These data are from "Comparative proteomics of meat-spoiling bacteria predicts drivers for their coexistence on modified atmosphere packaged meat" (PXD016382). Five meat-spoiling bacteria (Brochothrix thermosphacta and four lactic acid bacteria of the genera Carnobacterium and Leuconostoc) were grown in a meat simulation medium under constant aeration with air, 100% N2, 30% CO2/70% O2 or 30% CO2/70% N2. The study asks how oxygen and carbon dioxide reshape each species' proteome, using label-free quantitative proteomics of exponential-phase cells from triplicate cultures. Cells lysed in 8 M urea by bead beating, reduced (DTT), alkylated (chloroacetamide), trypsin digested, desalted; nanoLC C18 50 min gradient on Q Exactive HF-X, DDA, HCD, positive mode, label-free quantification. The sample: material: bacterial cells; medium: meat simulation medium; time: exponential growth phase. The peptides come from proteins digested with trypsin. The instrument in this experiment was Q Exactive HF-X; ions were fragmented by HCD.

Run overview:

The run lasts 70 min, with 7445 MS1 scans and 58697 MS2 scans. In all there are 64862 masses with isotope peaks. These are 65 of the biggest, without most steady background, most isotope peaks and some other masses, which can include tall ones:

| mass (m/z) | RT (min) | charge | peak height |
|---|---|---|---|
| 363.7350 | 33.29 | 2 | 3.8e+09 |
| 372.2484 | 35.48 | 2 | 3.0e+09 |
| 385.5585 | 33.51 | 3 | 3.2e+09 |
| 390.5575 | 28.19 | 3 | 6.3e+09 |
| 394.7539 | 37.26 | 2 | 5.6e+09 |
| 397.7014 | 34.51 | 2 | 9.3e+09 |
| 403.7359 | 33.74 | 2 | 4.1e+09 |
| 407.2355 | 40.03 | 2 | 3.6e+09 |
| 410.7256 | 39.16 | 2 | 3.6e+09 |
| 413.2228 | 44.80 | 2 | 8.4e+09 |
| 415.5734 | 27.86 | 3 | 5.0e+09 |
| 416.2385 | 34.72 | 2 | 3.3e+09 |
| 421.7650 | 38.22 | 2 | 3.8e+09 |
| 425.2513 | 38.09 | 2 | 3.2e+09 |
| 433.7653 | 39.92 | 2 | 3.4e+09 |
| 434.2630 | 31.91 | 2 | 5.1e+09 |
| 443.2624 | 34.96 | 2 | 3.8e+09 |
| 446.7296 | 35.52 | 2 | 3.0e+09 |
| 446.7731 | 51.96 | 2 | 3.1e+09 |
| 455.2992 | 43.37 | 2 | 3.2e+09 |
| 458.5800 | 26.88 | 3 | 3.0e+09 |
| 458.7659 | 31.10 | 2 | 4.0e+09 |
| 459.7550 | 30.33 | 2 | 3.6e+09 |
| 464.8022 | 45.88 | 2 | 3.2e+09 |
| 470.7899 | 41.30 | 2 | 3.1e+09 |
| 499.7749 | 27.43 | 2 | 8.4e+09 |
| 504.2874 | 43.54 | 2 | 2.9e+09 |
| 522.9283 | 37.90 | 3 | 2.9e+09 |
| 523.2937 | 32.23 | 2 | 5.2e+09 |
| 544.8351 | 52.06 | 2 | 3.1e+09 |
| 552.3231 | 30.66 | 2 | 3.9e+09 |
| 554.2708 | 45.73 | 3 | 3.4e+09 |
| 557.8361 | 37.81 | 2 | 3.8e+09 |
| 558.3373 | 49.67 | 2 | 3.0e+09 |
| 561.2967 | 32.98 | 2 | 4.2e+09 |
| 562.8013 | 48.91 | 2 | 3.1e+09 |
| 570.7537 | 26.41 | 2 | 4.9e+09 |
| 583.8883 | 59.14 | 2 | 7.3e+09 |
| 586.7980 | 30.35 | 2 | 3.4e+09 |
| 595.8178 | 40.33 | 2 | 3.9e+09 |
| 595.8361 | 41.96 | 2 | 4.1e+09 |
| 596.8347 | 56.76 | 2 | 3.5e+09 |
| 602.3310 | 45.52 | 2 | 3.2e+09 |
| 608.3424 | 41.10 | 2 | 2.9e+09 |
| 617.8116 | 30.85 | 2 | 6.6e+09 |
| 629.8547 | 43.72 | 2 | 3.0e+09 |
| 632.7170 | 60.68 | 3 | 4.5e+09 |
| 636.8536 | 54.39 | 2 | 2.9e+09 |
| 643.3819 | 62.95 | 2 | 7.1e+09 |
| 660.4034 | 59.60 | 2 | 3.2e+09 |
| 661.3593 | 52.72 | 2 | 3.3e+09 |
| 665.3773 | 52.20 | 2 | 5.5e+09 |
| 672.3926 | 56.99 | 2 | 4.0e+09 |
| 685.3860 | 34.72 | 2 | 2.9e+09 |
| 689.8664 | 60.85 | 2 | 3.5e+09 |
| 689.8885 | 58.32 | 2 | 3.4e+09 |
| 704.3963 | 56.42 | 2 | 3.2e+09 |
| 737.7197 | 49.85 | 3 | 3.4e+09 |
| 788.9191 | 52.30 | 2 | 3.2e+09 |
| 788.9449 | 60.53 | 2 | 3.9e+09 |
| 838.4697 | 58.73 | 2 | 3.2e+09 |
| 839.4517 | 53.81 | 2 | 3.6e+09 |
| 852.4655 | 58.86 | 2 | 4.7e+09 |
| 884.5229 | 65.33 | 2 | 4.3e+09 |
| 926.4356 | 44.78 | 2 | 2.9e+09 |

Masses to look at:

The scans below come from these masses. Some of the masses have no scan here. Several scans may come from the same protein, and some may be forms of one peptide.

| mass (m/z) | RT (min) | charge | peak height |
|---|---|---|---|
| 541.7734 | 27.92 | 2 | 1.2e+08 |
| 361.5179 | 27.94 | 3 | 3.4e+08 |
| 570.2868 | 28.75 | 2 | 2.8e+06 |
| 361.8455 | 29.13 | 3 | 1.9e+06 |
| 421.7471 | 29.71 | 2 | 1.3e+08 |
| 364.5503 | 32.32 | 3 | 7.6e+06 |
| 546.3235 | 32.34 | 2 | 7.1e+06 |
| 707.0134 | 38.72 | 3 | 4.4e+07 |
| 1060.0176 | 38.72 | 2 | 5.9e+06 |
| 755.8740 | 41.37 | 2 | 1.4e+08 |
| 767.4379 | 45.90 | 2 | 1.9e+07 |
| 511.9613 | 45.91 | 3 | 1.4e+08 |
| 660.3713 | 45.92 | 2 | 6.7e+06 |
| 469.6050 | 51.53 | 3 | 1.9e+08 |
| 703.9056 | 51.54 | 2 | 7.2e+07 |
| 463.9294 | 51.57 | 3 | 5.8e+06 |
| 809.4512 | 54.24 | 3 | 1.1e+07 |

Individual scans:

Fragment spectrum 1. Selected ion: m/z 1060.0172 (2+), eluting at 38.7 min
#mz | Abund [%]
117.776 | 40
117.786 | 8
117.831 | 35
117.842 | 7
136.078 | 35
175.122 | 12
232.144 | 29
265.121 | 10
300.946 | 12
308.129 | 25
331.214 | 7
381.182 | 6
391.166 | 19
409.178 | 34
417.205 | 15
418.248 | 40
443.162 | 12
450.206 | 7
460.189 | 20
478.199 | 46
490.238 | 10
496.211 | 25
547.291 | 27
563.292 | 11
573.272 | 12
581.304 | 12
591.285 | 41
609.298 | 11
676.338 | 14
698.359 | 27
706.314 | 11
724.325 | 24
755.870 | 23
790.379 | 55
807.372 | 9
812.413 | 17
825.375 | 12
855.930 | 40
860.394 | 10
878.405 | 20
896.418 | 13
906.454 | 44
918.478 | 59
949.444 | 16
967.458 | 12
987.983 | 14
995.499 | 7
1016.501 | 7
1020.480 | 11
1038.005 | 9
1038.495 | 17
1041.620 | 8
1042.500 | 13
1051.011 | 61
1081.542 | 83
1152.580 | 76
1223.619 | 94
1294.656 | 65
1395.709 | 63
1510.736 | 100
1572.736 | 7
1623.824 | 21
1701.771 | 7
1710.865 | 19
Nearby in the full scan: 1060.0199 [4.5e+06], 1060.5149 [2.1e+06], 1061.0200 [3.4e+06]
What it could be:
1) SGYTSIDTAAAYKNEESVGR (confidence 99%)
Peaks accounted for: y(14) at 1510.736, y(11) at 1223.619, y(9) at 1081.542, y(10) at 1152.580, y(12) at 1294.656, y(13) at 1395.709, prec-H2O^2 at 1051.011, y(8) at 918.478, y(7) at 790.379, b(5)-H2O at 478.199, y(17)^2 at 906.454, b(6)-H2O at 591.285, y(4) at 418.248, y(16)^2 at 855.930, Imm-Y at 136.078, b(4) at 409.178, y(2) at 232.144, y(13)^2 at 698.359, y(5) at 547.291, b(5) at 496.211, b(3) at 308.129, b(7) at 724.325, y(14)^2 at 755.870, y(15) at 1623.824, b(9)-H2O at 878.405, b(4)-H2O at 391.166, y(16) at 1710.865, b(11) at 1038.495, y(15)^2 at 812.413, b(10)-H2O at 949.444, internal TSID at 417.205, y(6) at 676.338, y(18)^2 at 987.983, b(9) at 896.418, b(8) at 825.375, y(1) at 175.122, b(10) at 967.458, a(6) at 581.304, b(7)-H2O at 706.314, b(11)-H2O at 1020.480, b(6) at 609.298, internal YT at 265.121, b(8)-H2O at 807.372, y(3) at 331.214, b(16) at 1701.771, b(15) at 1572.736, y(19)^2 at 1016.501, a(4) at 381.182

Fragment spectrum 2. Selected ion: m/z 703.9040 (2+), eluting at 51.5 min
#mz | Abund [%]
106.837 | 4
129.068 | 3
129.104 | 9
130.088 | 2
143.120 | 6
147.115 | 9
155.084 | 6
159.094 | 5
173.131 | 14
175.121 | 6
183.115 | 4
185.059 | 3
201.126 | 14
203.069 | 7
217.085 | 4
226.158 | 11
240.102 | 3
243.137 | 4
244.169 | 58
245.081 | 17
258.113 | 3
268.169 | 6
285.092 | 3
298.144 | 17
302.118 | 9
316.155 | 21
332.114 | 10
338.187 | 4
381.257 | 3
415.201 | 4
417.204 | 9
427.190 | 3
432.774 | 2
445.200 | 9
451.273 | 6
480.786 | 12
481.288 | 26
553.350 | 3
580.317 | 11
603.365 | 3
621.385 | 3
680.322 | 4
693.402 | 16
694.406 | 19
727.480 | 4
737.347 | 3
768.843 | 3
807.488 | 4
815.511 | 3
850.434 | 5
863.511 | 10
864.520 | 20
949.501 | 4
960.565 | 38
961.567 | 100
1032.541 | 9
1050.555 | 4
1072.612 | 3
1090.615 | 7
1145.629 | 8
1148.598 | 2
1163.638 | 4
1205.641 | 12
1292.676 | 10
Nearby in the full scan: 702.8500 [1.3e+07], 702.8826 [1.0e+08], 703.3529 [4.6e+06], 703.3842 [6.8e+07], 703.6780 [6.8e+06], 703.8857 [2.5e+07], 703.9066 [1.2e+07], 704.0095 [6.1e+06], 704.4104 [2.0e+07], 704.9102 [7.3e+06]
What it could be:
1) WDLQHGIVTIPK (confidence 99%)
Peaks accounted for: y(2) at 244.169, y(2)-H2O at 226.158, y(1) at 147.115, y(1)-H2O at 129.104, b(9)-H2O at 1032.541, b(2) at 302.118, b(7)-NH3^2 at 417.204, b(10)-H2O at 1145.629, Imm-W at 159.094, b(7) at 850.434, b(10) at 1163.638, b(8) at 949.501, y(7) at 727.480, b(9) at 1050.555, b(3) at 415.201, b(5) at 680.322, y(10)^2 at 553.350, b(6) at 737.347, y(8)^2 at 432.774, y(1)-NH3 at 130.088
Apparently also in the isolation window: LSDEPGIIEIYR (2+, m/z 702.88): y(1) at 175.121, b(2) at 201.126, b(3) at 316.155, y(2) at 338.187, b(4) at 445.200, y(3) at 451.273, y(4) at 580.317, y(5) at 693.402, y(7) at 863.511, y(8) at 960.565

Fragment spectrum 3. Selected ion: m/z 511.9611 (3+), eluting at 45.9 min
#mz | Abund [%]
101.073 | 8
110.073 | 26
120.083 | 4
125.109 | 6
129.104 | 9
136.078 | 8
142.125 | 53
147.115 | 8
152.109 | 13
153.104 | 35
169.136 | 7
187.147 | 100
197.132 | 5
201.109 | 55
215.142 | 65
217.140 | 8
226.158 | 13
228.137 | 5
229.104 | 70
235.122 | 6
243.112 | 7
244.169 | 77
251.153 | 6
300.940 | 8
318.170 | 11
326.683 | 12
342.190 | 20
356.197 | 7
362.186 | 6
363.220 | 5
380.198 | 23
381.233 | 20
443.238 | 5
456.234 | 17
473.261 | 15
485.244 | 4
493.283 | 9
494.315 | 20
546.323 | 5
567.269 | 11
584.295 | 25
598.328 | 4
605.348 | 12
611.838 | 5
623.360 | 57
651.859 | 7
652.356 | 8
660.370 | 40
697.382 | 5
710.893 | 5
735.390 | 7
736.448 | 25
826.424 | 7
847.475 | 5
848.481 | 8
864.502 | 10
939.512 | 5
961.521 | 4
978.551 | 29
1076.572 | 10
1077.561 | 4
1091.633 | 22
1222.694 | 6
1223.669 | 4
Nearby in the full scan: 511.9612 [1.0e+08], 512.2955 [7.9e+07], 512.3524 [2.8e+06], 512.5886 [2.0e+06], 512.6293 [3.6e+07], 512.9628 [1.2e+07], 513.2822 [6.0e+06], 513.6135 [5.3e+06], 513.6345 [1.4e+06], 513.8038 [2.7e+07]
What it could be:
1) ITPMINQIELHPK (confidence 99%)
Peaks accounted for: a(2) at 187.147, y(2) at 244.169, internal PM at 229.104, b(2) at 215.142, y(5) at 623.360, internal PM-CO at 201.109, y(11)^2 at 660.370, y(8) at 978.551, Imm-H at 110.073, y(6) at 736.448, internal PMINQ at 584.295, internal ELH at 380.198, y(9) at 1091.633, internal PMI at 342.190, y(4) at 494.315, y(3) at 381.233, internal PMIN at 456.234, y(2)-H2O at 226.158, y(5)-H2O at 605.348, y(7) at 864.502, y(1)-H2O at 129.104, internal IELH at 493.283, y(1) at 147.115, b(6)-H2O at 652.356, Imm-Q at 101.073, internal INQ at 356.197, y(11)-NH3^2 at 651.859, internal NQ at 243.112, internal ELH-H2O at 362.186, internal HP at 235.122, internal LH at 251.153, b(4) at 443.238, y(7)-NH3 at 847.475, internal IN at 228.137, b(2)-H2O at 197.132, y(9)^2 at 546.323, y(12)^2 at 710.893, y(3)-H2O at 363.220, internal PMINQI at 697.382, y(10)^2 at 611.838, internal NQIE at 485.244, y(8)-NH3 at 961.521

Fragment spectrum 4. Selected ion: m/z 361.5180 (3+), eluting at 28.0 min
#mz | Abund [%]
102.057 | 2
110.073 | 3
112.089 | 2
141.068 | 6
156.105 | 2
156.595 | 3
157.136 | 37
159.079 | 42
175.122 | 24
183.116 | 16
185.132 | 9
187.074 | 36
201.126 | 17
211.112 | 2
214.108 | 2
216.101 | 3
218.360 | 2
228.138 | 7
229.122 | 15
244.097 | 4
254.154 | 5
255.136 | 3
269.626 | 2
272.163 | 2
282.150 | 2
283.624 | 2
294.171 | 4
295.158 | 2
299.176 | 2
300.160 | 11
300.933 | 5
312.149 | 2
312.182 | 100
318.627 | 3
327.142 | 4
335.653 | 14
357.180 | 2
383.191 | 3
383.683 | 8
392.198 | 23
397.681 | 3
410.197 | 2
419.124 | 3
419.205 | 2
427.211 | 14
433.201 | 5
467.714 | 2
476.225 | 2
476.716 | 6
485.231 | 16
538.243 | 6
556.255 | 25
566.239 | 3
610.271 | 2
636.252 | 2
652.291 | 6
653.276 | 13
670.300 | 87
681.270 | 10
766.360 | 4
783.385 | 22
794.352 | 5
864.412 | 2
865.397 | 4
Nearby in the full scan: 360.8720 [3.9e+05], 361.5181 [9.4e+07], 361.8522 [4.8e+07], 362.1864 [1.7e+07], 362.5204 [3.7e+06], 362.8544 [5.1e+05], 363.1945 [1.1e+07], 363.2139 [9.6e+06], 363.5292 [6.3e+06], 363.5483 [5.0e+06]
What it could be:
1) IDALNEDHR (confidence 99%)
Peaks accounted for: y(2) at 312.182, y(5) at 670.300, internal DA-CO at 159.079, internal AL-CO at 157.136, internal DA at 187.074, y(4) at 556.255, y(1) at 175.122, y(6)^2 at 392.198, y(6) at 783.385, a(2) at 201.126, y(8)^2 at 485.231, b(2) at 229.122, y(5)^2 at 335.653, y(3) at 427.211, y(5)-NH3 at 653.276, b(3) at 300.160, internal AL at 185.132, y(6)-NH3^2 at 383.683, internal LN at 228.138, y(4)-H2O at 538.243, y(8)-NH3^2 at 476.716, y(5)-H2O at 652.291, y(6)-NH3 at 766.360, y(5)-NH3^2 at 327.142, y(2)-H2O at 294.171, internal NE at 244.097, Imm-H at 110.073, y(2)^2 at 156.595, internal NE-CO at 216.101, y(6)-H2O^2 at 383.191, y(4)-H2O^2 at 269.626, y(2)-NH3 at 295.158, b(2)-H2O at 211.112, b(3)-H2O at 282.150, a(3) at 272.163, Imm-R-NH3 at 112.089, internal ALN at 299.176, y(8)-H2O^2 at 476.225, Imm-E at 102.057, internal LNE at 357.180, y(7)-NH3^2 at 419.205, y(3)^2 at 214.108

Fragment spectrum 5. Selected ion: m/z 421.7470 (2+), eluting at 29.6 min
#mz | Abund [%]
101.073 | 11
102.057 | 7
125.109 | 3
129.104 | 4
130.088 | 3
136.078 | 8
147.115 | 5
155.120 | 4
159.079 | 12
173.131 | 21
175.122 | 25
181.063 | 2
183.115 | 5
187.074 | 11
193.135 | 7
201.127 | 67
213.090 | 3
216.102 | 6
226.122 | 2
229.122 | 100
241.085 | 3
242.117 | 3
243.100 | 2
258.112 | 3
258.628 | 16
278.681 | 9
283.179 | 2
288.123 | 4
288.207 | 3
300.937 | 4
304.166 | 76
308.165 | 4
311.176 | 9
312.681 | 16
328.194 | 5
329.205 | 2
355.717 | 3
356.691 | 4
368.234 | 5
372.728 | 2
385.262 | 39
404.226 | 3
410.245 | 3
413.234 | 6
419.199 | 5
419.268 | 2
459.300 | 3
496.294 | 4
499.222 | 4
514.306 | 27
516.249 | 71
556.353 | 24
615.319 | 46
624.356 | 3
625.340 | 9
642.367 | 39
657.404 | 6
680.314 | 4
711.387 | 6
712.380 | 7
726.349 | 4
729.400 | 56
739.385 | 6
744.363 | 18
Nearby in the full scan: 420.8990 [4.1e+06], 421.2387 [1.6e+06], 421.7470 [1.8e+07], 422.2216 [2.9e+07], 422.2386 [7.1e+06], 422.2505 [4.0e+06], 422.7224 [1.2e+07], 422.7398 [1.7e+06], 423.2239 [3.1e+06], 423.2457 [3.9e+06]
What it could be:
1) LSQEPLR (confidence 99%)
Peaks accounted for: b(2) at 201.127, y(6) at 729.400, y(3) at 385.262, y(5) at 642.367, y(4) at 514.306, y(1) at 175.122, a(2) at 173.131, y(5)-H2O^2 at 312.681, Imm-Q at 101.073, y(5)-NH3 at 625.340, b(3)-H2O at 311.176, y(6)-NH3 at 712.380, Imm-E at 102.057, y(6)-H2O at 711.387, prec-NH3^2 at 413.234, y(3)-NH3 at 368.234, b(2)-H2O at 183.115, y(6)-NH3^2 at 356.691, y(4)-H2O at 496.294, y(5)-H2O at 624.356, y(2) at 288.207

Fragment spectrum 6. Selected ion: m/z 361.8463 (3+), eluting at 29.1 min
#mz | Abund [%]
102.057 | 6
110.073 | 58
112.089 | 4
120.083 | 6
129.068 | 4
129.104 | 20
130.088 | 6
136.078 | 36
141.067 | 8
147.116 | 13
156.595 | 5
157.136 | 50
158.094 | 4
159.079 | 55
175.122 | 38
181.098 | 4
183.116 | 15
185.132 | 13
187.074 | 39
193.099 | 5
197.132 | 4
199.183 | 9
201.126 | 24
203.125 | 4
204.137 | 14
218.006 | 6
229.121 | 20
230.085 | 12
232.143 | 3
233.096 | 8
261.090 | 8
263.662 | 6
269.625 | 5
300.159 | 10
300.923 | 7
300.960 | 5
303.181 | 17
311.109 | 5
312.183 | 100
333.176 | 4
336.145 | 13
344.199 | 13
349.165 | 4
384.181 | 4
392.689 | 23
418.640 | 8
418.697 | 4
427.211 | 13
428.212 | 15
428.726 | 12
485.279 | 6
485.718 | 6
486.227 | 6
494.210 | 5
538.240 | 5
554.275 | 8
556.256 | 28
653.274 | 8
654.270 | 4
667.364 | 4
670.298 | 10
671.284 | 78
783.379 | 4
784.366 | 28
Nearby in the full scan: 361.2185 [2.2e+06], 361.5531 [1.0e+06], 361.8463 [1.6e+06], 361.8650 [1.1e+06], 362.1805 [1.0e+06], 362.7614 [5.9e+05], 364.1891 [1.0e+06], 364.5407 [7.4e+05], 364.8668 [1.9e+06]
Compared with scan 4, the neutral mass is about 0.98 Da heavier. Shared peaks include that scan's b(2), b(3), y(1), y(2), y(2)^2, y(3) and y(4). Moved by the same mass, divided by the ion's charge: that scan's y(5) to 671.284, y(5)^2 to 336.145, y(6) to 784.366, y(6)^2 to 392.689, y(8)^2 to 485.718.
What it could be:
1) IDALN(deam)EDHR (confidence 99%)
Peaks accounted for: y(2) at 312.183, y(5) at 671.284, Imm-H at 110.073, internal DA-CO at 159.079, internal AL-CO at 157.136, internal DA at 187.074, y(1) at 175.122, y(4) at 556.256, y(6) at 784.366, a(2) at 201.126, y(6)^2 at 392.689, b(2) at 229.121, internal AL at 185.132, y(5)^2 at 336.145, y(3) at 427.211, b(3) at 300.159, y(5)-H2O at 653.274, y(8)^2 at 485.718, Imm-E at 102.057, y(2)^2 at 156.595, y(4)-H2O^2 at 269.625, y(4)-H2O at 538.240, Imm-R-NH3 at 112.089, y(1)-NH3 at 158.094

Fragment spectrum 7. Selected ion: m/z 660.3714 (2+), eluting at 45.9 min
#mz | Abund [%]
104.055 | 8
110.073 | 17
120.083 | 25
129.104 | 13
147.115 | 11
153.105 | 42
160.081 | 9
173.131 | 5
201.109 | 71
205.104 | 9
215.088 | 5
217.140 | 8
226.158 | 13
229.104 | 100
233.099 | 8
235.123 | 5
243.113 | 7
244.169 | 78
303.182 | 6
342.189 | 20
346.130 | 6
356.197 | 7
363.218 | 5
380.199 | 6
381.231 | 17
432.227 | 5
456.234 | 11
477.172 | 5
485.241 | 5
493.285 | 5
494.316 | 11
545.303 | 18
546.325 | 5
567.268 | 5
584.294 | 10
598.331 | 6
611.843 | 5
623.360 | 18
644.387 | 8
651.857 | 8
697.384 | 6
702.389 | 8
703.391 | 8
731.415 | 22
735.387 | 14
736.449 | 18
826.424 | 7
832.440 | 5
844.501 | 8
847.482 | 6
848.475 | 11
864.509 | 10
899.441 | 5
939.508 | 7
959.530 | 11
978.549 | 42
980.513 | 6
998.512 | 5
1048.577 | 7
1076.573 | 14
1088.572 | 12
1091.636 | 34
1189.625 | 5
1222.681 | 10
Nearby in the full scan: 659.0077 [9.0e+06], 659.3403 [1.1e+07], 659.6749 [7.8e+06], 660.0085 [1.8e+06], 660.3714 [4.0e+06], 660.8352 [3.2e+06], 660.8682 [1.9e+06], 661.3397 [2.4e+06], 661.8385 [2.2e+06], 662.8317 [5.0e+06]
Against scan 3, this peptide measures about 214.13 Da lighter. The two peak together, so the shorter may have broken off the longer in the ion source. The peaks in common include that scan's y(4), y(5), y(6), y(7), y(8), y(9), y(9)^2 and y(10)^2. Moved by the same mass: that scan's b(4) to 229.104 (b(2) here).
What it could be:
1) PMINQIELHPK (confidence 99%)
Peaks accounted for: b(2) at 229.104, y(2) at 244.169, a(2) at 201.109, y(8) at 978.549, y(9) at 1091.636, b(3) at 342.189, y(6) at 736.449, y(5) at 623.360, y(3) at 381.231, Imm-H at 110.073, b(9) at 1076.573, y(1)-H2O at 129.104, y(2)-H2O at 226.158, y(1) at 147.115, y(4) at 494.316, b(4) at 456.234, y(10) at 1222.681, b(5) at 584.294, y(7) at 864.509, Imm-M at 104.055, prec-NH3^2 at 651.857, b(8) at 939.508, b(7) at 826.424, a(9) at 1048.577, internal INQ at 356.197, internal NQ at 243.113, y(5)-H2O^2 at 303.182, internal ELH at 380.199, y(7)-NH3 at 847.482, b(6) at 697.384, b(5)-NH3 at 567.268, internal IELH at 493.285, y(10)^2 at 611.843, y(9)^2 at 546.325, internal HP at 235.123, y(3)-H2O at 363.218, internal NQIE at 485.241

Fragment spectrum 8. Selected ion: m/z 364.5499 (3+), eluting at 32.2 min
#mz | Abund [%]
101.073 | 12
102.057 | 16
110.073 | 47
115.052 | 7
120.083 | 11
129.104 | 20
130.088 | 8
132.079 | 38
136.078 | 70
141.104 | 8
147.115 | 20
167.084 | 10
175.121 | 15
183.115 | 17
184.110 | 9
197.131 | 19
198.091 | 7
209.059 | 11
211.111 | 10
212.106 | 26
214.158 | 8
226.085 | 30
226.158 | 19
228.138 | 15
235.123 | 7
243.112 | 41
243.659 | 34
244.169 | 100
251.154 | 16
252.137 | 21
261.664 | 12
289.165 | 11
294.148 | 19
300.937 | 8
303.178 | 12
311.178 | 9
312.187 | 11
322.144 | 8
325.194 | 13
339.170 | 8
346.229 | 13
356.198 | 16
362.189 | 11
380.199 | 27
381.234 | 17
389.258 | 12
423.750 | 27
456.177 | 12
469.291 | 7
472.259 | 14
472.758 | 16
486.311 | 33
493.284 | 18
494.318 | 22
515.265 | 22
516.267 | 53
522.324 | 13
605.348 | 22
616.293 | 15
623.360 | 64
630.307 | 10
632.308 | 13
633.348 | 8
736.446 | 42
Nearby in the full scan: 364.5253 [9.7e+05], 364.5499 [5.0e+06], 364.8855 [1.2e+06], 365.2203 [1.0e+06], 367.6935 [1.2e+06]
Relative to scan 7, the neutral mass is about 228.10 Da lighter. Recurring here: that scan's y(1), y(2), y(3), y(4), y(5) and y(6). Shifted by that mass: scan 7's b(4) to 228.138 (b(2) here), b(5) to 356.198 (b(3) here).
What it could be:
1) INQIELHPK (confidence 99%)
Peaks accounted for: y(2) at 244.169, y(5) at 623.360, Imm-H at 110.073, y(6) at 736.446, y(7)-H2O^2 at 423.750, internal ELH at 380.199, y(5)-H2O at 605.348, y(4) at 494.318, y(1) at 147.115, y(1)-H2O at 129.104, y(2)-H2O at 226.158, internal IELH at 493.284, y(3) at 381.234, b(3) at 356.198, Imm-E at 102.057, b(2) at 228.138, Imm-Q at 101.073, y(5)-H2O^2 at 303.178, internal ELH-H2O at 362.189, y(5)^2 at 312.187, b(2)-NH3 at 211.111, y(1)-NH3 at 130.088, b(3)-NH3 at 339.170

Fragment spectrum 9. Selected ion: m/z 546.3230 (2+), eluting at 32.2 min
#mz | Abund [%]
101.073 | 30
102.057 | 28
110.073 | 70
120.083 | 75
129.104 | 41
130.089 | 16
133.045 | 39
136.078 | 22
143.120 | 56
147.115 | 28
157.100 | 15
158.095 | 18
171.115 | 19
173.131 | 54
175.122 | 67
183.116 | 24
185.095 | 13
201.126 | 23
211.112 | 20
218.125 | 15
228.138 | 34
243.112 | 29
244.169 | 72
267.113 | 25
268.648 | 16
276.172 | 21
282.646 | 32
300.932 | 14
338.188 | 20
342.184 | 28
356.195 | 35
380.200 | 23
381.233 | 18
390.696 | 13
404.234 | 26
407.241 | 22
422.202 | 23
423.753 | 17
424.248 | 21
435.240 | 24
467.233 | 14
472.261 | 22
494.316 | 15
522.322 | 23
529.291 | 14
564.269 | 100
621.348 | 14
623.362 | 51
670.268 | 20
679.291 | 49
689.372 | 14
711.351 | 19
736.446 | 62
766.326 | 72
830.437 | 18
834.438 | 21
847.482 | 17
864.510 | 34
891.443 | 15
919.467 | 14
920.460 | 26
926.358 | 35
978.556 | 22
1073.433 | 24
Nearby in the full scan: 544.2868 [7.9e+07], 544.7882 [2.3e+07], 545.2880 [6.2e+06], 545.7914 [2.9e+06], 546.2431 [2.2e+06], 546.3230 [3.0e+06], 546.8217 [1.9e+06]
Same neutral mass as scan 8, in a different charge state and at about the same time. Recurring here: that scan's b(2), b(3), y(1), y(2), y(3), y(4), y(5) and y(6).
What it could be:
1) INQIELHPK (confidence 99%)
Peaks accounted for: y(2) at 244.169, Imm-H at 110.073, y(6) at 736.446, y(5) at 623.362, y(1)-H2O at 129.104, b(3) at 356.195, y(7) at 864.510, b(2) at 228.138, Imm-Q at 101.073, Imm-E at 102.057, y(1) at 147.115, internal ELH at 380.200, y(8) at 978.556, y(7)-NH3^2 at 424.248, b(2)-NH3 at 211.112, b(3)-H2O at 338.188, y(3) at 381.233, y(7)-NH3 at 847.482, y(7)-H2O^2 at 423.753, y(1)-NH3 at 130.089, y(4) at 494.316

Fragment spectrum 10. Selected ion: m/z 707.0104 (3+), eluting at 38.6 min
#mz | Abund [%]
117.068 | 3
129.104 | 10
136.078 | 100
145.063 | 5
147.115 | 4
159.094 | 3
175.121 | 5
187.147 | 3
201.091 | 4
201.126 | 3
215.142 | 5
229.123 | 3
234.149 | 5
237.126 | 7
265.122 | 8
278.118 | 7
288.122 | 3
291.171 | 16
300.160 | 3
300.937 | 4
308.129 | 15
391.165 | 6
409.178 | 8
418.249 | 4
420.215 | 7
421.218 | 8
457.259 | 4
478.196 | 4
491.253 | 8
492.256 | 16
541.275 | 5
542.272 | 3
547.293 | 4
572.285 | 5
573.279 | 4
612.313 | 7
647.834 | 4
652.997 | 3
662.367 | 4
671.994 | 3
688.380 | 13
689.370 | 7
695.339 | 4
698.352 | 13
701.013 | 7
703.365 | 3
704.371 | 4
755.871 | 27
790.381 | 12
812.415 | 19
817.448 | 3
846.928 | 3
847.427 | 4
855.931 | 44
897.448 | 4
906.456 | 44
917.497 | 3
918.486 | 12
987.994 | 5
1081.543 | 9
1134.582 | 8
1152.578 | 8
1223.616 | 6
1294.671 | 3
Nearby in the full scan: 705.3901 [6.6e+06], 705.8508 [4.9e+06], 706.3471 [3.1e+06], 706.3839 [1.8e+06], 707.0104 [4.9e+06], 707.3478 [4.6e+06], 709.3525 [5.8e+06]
Same neutral mass as scan 1, in a different charge state and at about the same time. Shared peaks include that scan's y(10), y(11), y(13)^2, y(14)^2, y(15)^2, y(16)^2, y(17)^2 and y(18)^2.
What it could be:
1) SGYTSIDTAAAYKNEESVGR (confidence 99%)
Peaks accounted for: Imm-Y at 136.078, y(16)^2 at 855.931, y(17)^2 at 906.456, y(14)^2 at 755.871, y(15)^2 at 812.415, b(3) at 308.129, y(13)^2 at 698.352, y(8) at 918.486, y(7) at 790.381, y(9) at 1081.543, b(4) at 409.178, y(10) at 1152.578, internal YT at 265.122, y(11)^2 at 612.313, prec-H2O^3 at 701.013, internal YT-CO at 237.126, y(11) at 1223.616, b(4)-H2O at 391.165, b(2) at 145.063, y(1) at 175.121, y(18)^2 at 987.994, y(9)^2 at 541.275, y(12)^2 at 647.834, b(5)-H2O at 478.196, y(17)-H2O^2 at 897.448, y(5) at 547.293, y(4) at 418.249, y(16)-H2O^2 13C at 847.427, internal DTA at 288.122, a(2) at 117.068, internal SI at 201.126, y(16)-H2O^2 at 846.928, internal ID at 229.123

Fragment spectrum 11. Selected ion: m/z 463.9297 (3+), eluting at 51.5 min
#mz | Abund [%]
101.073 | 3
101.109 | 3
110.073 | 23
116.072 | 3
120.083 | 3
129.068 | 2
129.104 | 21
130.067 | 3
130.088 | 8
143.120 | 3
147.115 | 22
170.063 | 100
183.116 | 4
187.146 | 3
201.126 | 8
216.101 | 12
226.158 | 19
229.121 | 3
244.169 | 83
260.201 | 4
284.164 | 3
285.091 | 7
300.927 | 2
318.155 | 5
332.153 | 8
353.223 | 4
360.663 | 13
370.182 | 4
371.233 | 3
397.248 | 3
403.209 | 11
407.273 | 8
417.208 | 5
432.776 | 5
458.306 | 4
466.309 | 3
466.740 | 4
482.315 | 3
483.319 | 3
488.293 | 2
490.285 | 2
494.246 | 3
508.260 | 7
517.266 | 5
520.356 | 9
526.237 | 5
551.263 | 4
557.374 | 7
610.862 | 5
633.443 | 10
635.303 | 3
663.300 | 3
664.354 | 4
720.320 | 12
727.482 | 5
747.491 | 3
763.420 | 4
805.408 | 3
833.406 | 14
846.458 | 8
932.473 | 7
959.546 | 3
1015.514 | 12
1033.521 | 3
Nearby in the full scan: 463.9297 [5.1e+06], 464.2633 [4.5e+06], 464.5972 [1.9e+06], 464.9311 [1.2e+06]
What it could be: none found

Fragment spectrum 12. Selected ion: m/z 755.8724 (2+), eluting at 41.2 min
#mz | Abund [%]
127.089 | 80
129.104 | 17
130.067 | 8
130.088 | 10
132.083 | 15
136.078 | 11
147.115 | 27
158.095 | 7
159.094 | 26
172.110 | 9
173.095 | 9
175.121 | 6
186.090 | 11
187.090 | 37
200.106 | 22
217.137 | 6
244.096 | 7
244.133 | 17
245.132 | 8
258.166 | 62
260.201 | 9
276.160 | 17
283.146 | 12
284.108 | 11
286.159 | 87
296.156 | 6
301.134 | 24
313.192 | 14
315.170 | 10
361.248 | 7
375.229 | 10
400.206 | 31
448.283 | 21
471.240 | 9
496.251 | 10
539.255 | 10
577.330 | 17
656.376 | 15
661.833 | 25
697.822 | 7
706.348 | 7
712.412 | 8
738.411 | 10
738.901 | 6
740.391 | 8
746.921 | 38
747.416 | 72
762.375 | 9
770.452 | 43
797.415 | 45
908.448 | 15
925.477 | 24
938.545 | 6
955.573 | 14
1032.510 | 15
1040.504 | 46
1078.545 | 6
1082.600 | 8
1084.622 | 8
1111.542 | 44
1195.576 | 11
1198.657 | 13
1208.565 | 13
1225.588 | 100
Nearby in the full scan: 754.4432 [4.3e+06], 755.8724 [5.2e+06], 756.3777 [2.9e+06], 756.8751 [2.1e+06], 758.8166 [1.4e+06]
What it could be:
1) VWNADQGYESTLK (confidence 99%)
Peaks accounted for: y(11) at 1225.588, b(2) at 286.159, a(2) at 258.166, y(9) at 1040.504, y(7) at 797.415, y(10) at 1111.542, b(3) at 400.206, y(1) at 147.115, Imm-W at 159.094, y(8) at 925.477, y(4) at 448.283, y(1)-H2O at 129.104, y(5) at 577.330, y(8)-NH3 at 908.448, y(11)-NH3 at 1208.565, Imm-Y at 136.078, y(1)-NH3 at 130.088, y(2) at 260.201, b(4) at 471.240, y(6) at 740.391, y(3) at 361.248, y(12)-NH3^2 at 697.822

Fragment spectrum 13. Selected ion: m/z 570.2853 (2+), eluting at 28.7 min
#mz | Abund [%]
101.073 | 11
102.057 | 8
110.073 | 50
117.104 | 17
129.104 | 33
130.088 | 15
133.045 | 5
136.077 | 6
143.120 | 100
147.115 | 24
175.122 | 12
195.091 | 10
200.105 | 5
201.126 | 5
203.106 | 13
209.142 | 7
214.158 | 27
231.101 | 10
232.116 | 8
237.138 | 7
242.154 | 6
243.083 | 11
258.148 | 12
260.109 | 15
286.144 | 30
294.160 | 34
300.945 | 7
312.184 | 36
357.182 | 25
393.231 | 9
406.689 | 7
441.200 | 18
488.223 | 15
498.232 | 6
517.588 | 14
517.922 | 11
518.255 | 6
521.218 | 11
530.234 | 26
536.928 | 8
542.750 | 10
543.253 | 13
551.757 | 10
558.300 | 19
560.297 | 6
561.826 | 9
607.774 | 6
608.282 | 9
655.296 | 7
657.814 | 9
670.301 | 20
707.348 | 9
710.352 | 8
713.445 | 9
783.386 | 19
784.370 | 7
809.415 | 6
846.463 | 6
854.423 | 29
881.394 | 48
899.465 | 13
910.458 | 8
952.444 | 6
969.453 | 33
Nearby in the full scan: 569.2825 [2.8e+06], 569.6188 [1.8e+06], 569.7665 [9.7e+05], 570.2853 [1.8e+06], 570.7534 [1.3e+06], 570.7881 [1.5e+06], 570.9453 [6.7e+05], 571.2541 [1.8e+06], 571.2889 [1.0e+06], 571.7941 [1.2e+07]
Against scan 4, this peptide measures about 57.02 Da heavier. Recurring here: scan 4's y(1), y(2), y(5) and y(6). Moved by the same mass: that scan's b(2) to 286.144, b(3) to 357.182.
What it could be:
1) (cam)-IDALNEDHR (confidence 85%)
Peaks accounted for: a(1) at 143.120, Imm-H at 110.073, y(2) at 312.184, y(8) at 969.453, b(2) at 286.144, y(7) at 854.423, b(3) at 357.182, y(5) at 670.301, y(6) at 783.386, y(1) at 175.122, a(2) at 258.148, Imm-E at 102.057

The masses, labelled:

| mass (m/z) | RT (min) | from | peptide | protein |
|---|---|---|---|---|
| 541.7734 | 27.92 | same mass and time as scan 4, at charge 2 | IDALNEDHR | Aldo/keto reductase (A0A1D2L5Q5) |
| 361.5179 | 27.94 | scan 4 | IDALNEDHR | Aldo/keto reductase (A0A1D2L5Q5) |
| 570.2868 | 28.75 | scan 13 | (cam)-IDALNEDHR | Aldo/keto reductase (A0A1D2L5Q5) |
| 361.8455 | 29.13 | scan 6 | IDALN(deam)EDHR | Aldo/keto reductase (A0A1D2L5Q5) |
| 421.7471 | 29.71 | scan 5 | LSQEPLR | Aldo/keto reductase (A0A1D2L5Q5) |
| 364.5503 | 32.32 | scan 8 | INQIELHPK | Aldo/keto reductase (A0A1D2L5Q5) |
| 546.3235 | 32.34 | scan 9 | INQIELHPK | Aldo/keto reductase (A0A1D2L5Q5) |
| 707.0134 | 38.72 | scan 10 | SGYTSIDTAAAYKNEESVGR | Aldo/keto reductase (A0A1D2L5Q5) |
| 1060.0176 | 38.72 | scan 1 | SGYTSIDTAAAYKNEESVGR | Aldo/keto reductase (A0A1D2L5Q5) |
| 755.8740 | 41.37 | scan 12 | VWNADQGYESTLK | Aldo/keto reductase (A0A1D2L5Q5) |
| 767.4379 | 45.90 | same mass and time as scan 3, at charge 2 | ITPMINQIELHPK | Aldo/keto reductase (A0A1D2L5Q5) |
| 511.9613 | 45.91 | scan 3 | ITPMINQIELHPK | Aldo/keto reductase (A0A1D2L5Q5) |
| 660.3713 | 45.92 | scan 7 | PMINQIELHPK | Aldo/keto reductase (A0A1D2L5Q5) |
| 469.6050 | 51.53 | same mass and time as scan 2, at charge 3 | WDLQHGIVTIPK | Aldo/keto reductase (A0A1D2L5Q5) |
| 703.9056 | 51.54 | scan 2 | WDLQHGIVTIPK | Aldo/keto reductase (A0A1D2L5Q5) |
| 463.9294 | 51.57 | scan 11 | unknown | - |
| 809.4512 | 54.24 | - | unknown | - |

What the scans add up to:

- Scans 1, 2, 3, 4, 5, 6, 7, 8, 9, 10, 12 and 13: 8 peptides of Aldo/keto reductase (CNY62_03035, A0A1D2L5Q5). These scans cover residues 41-60, 78-90, 155-174, 219-230 and 256-264 of its 274 residues.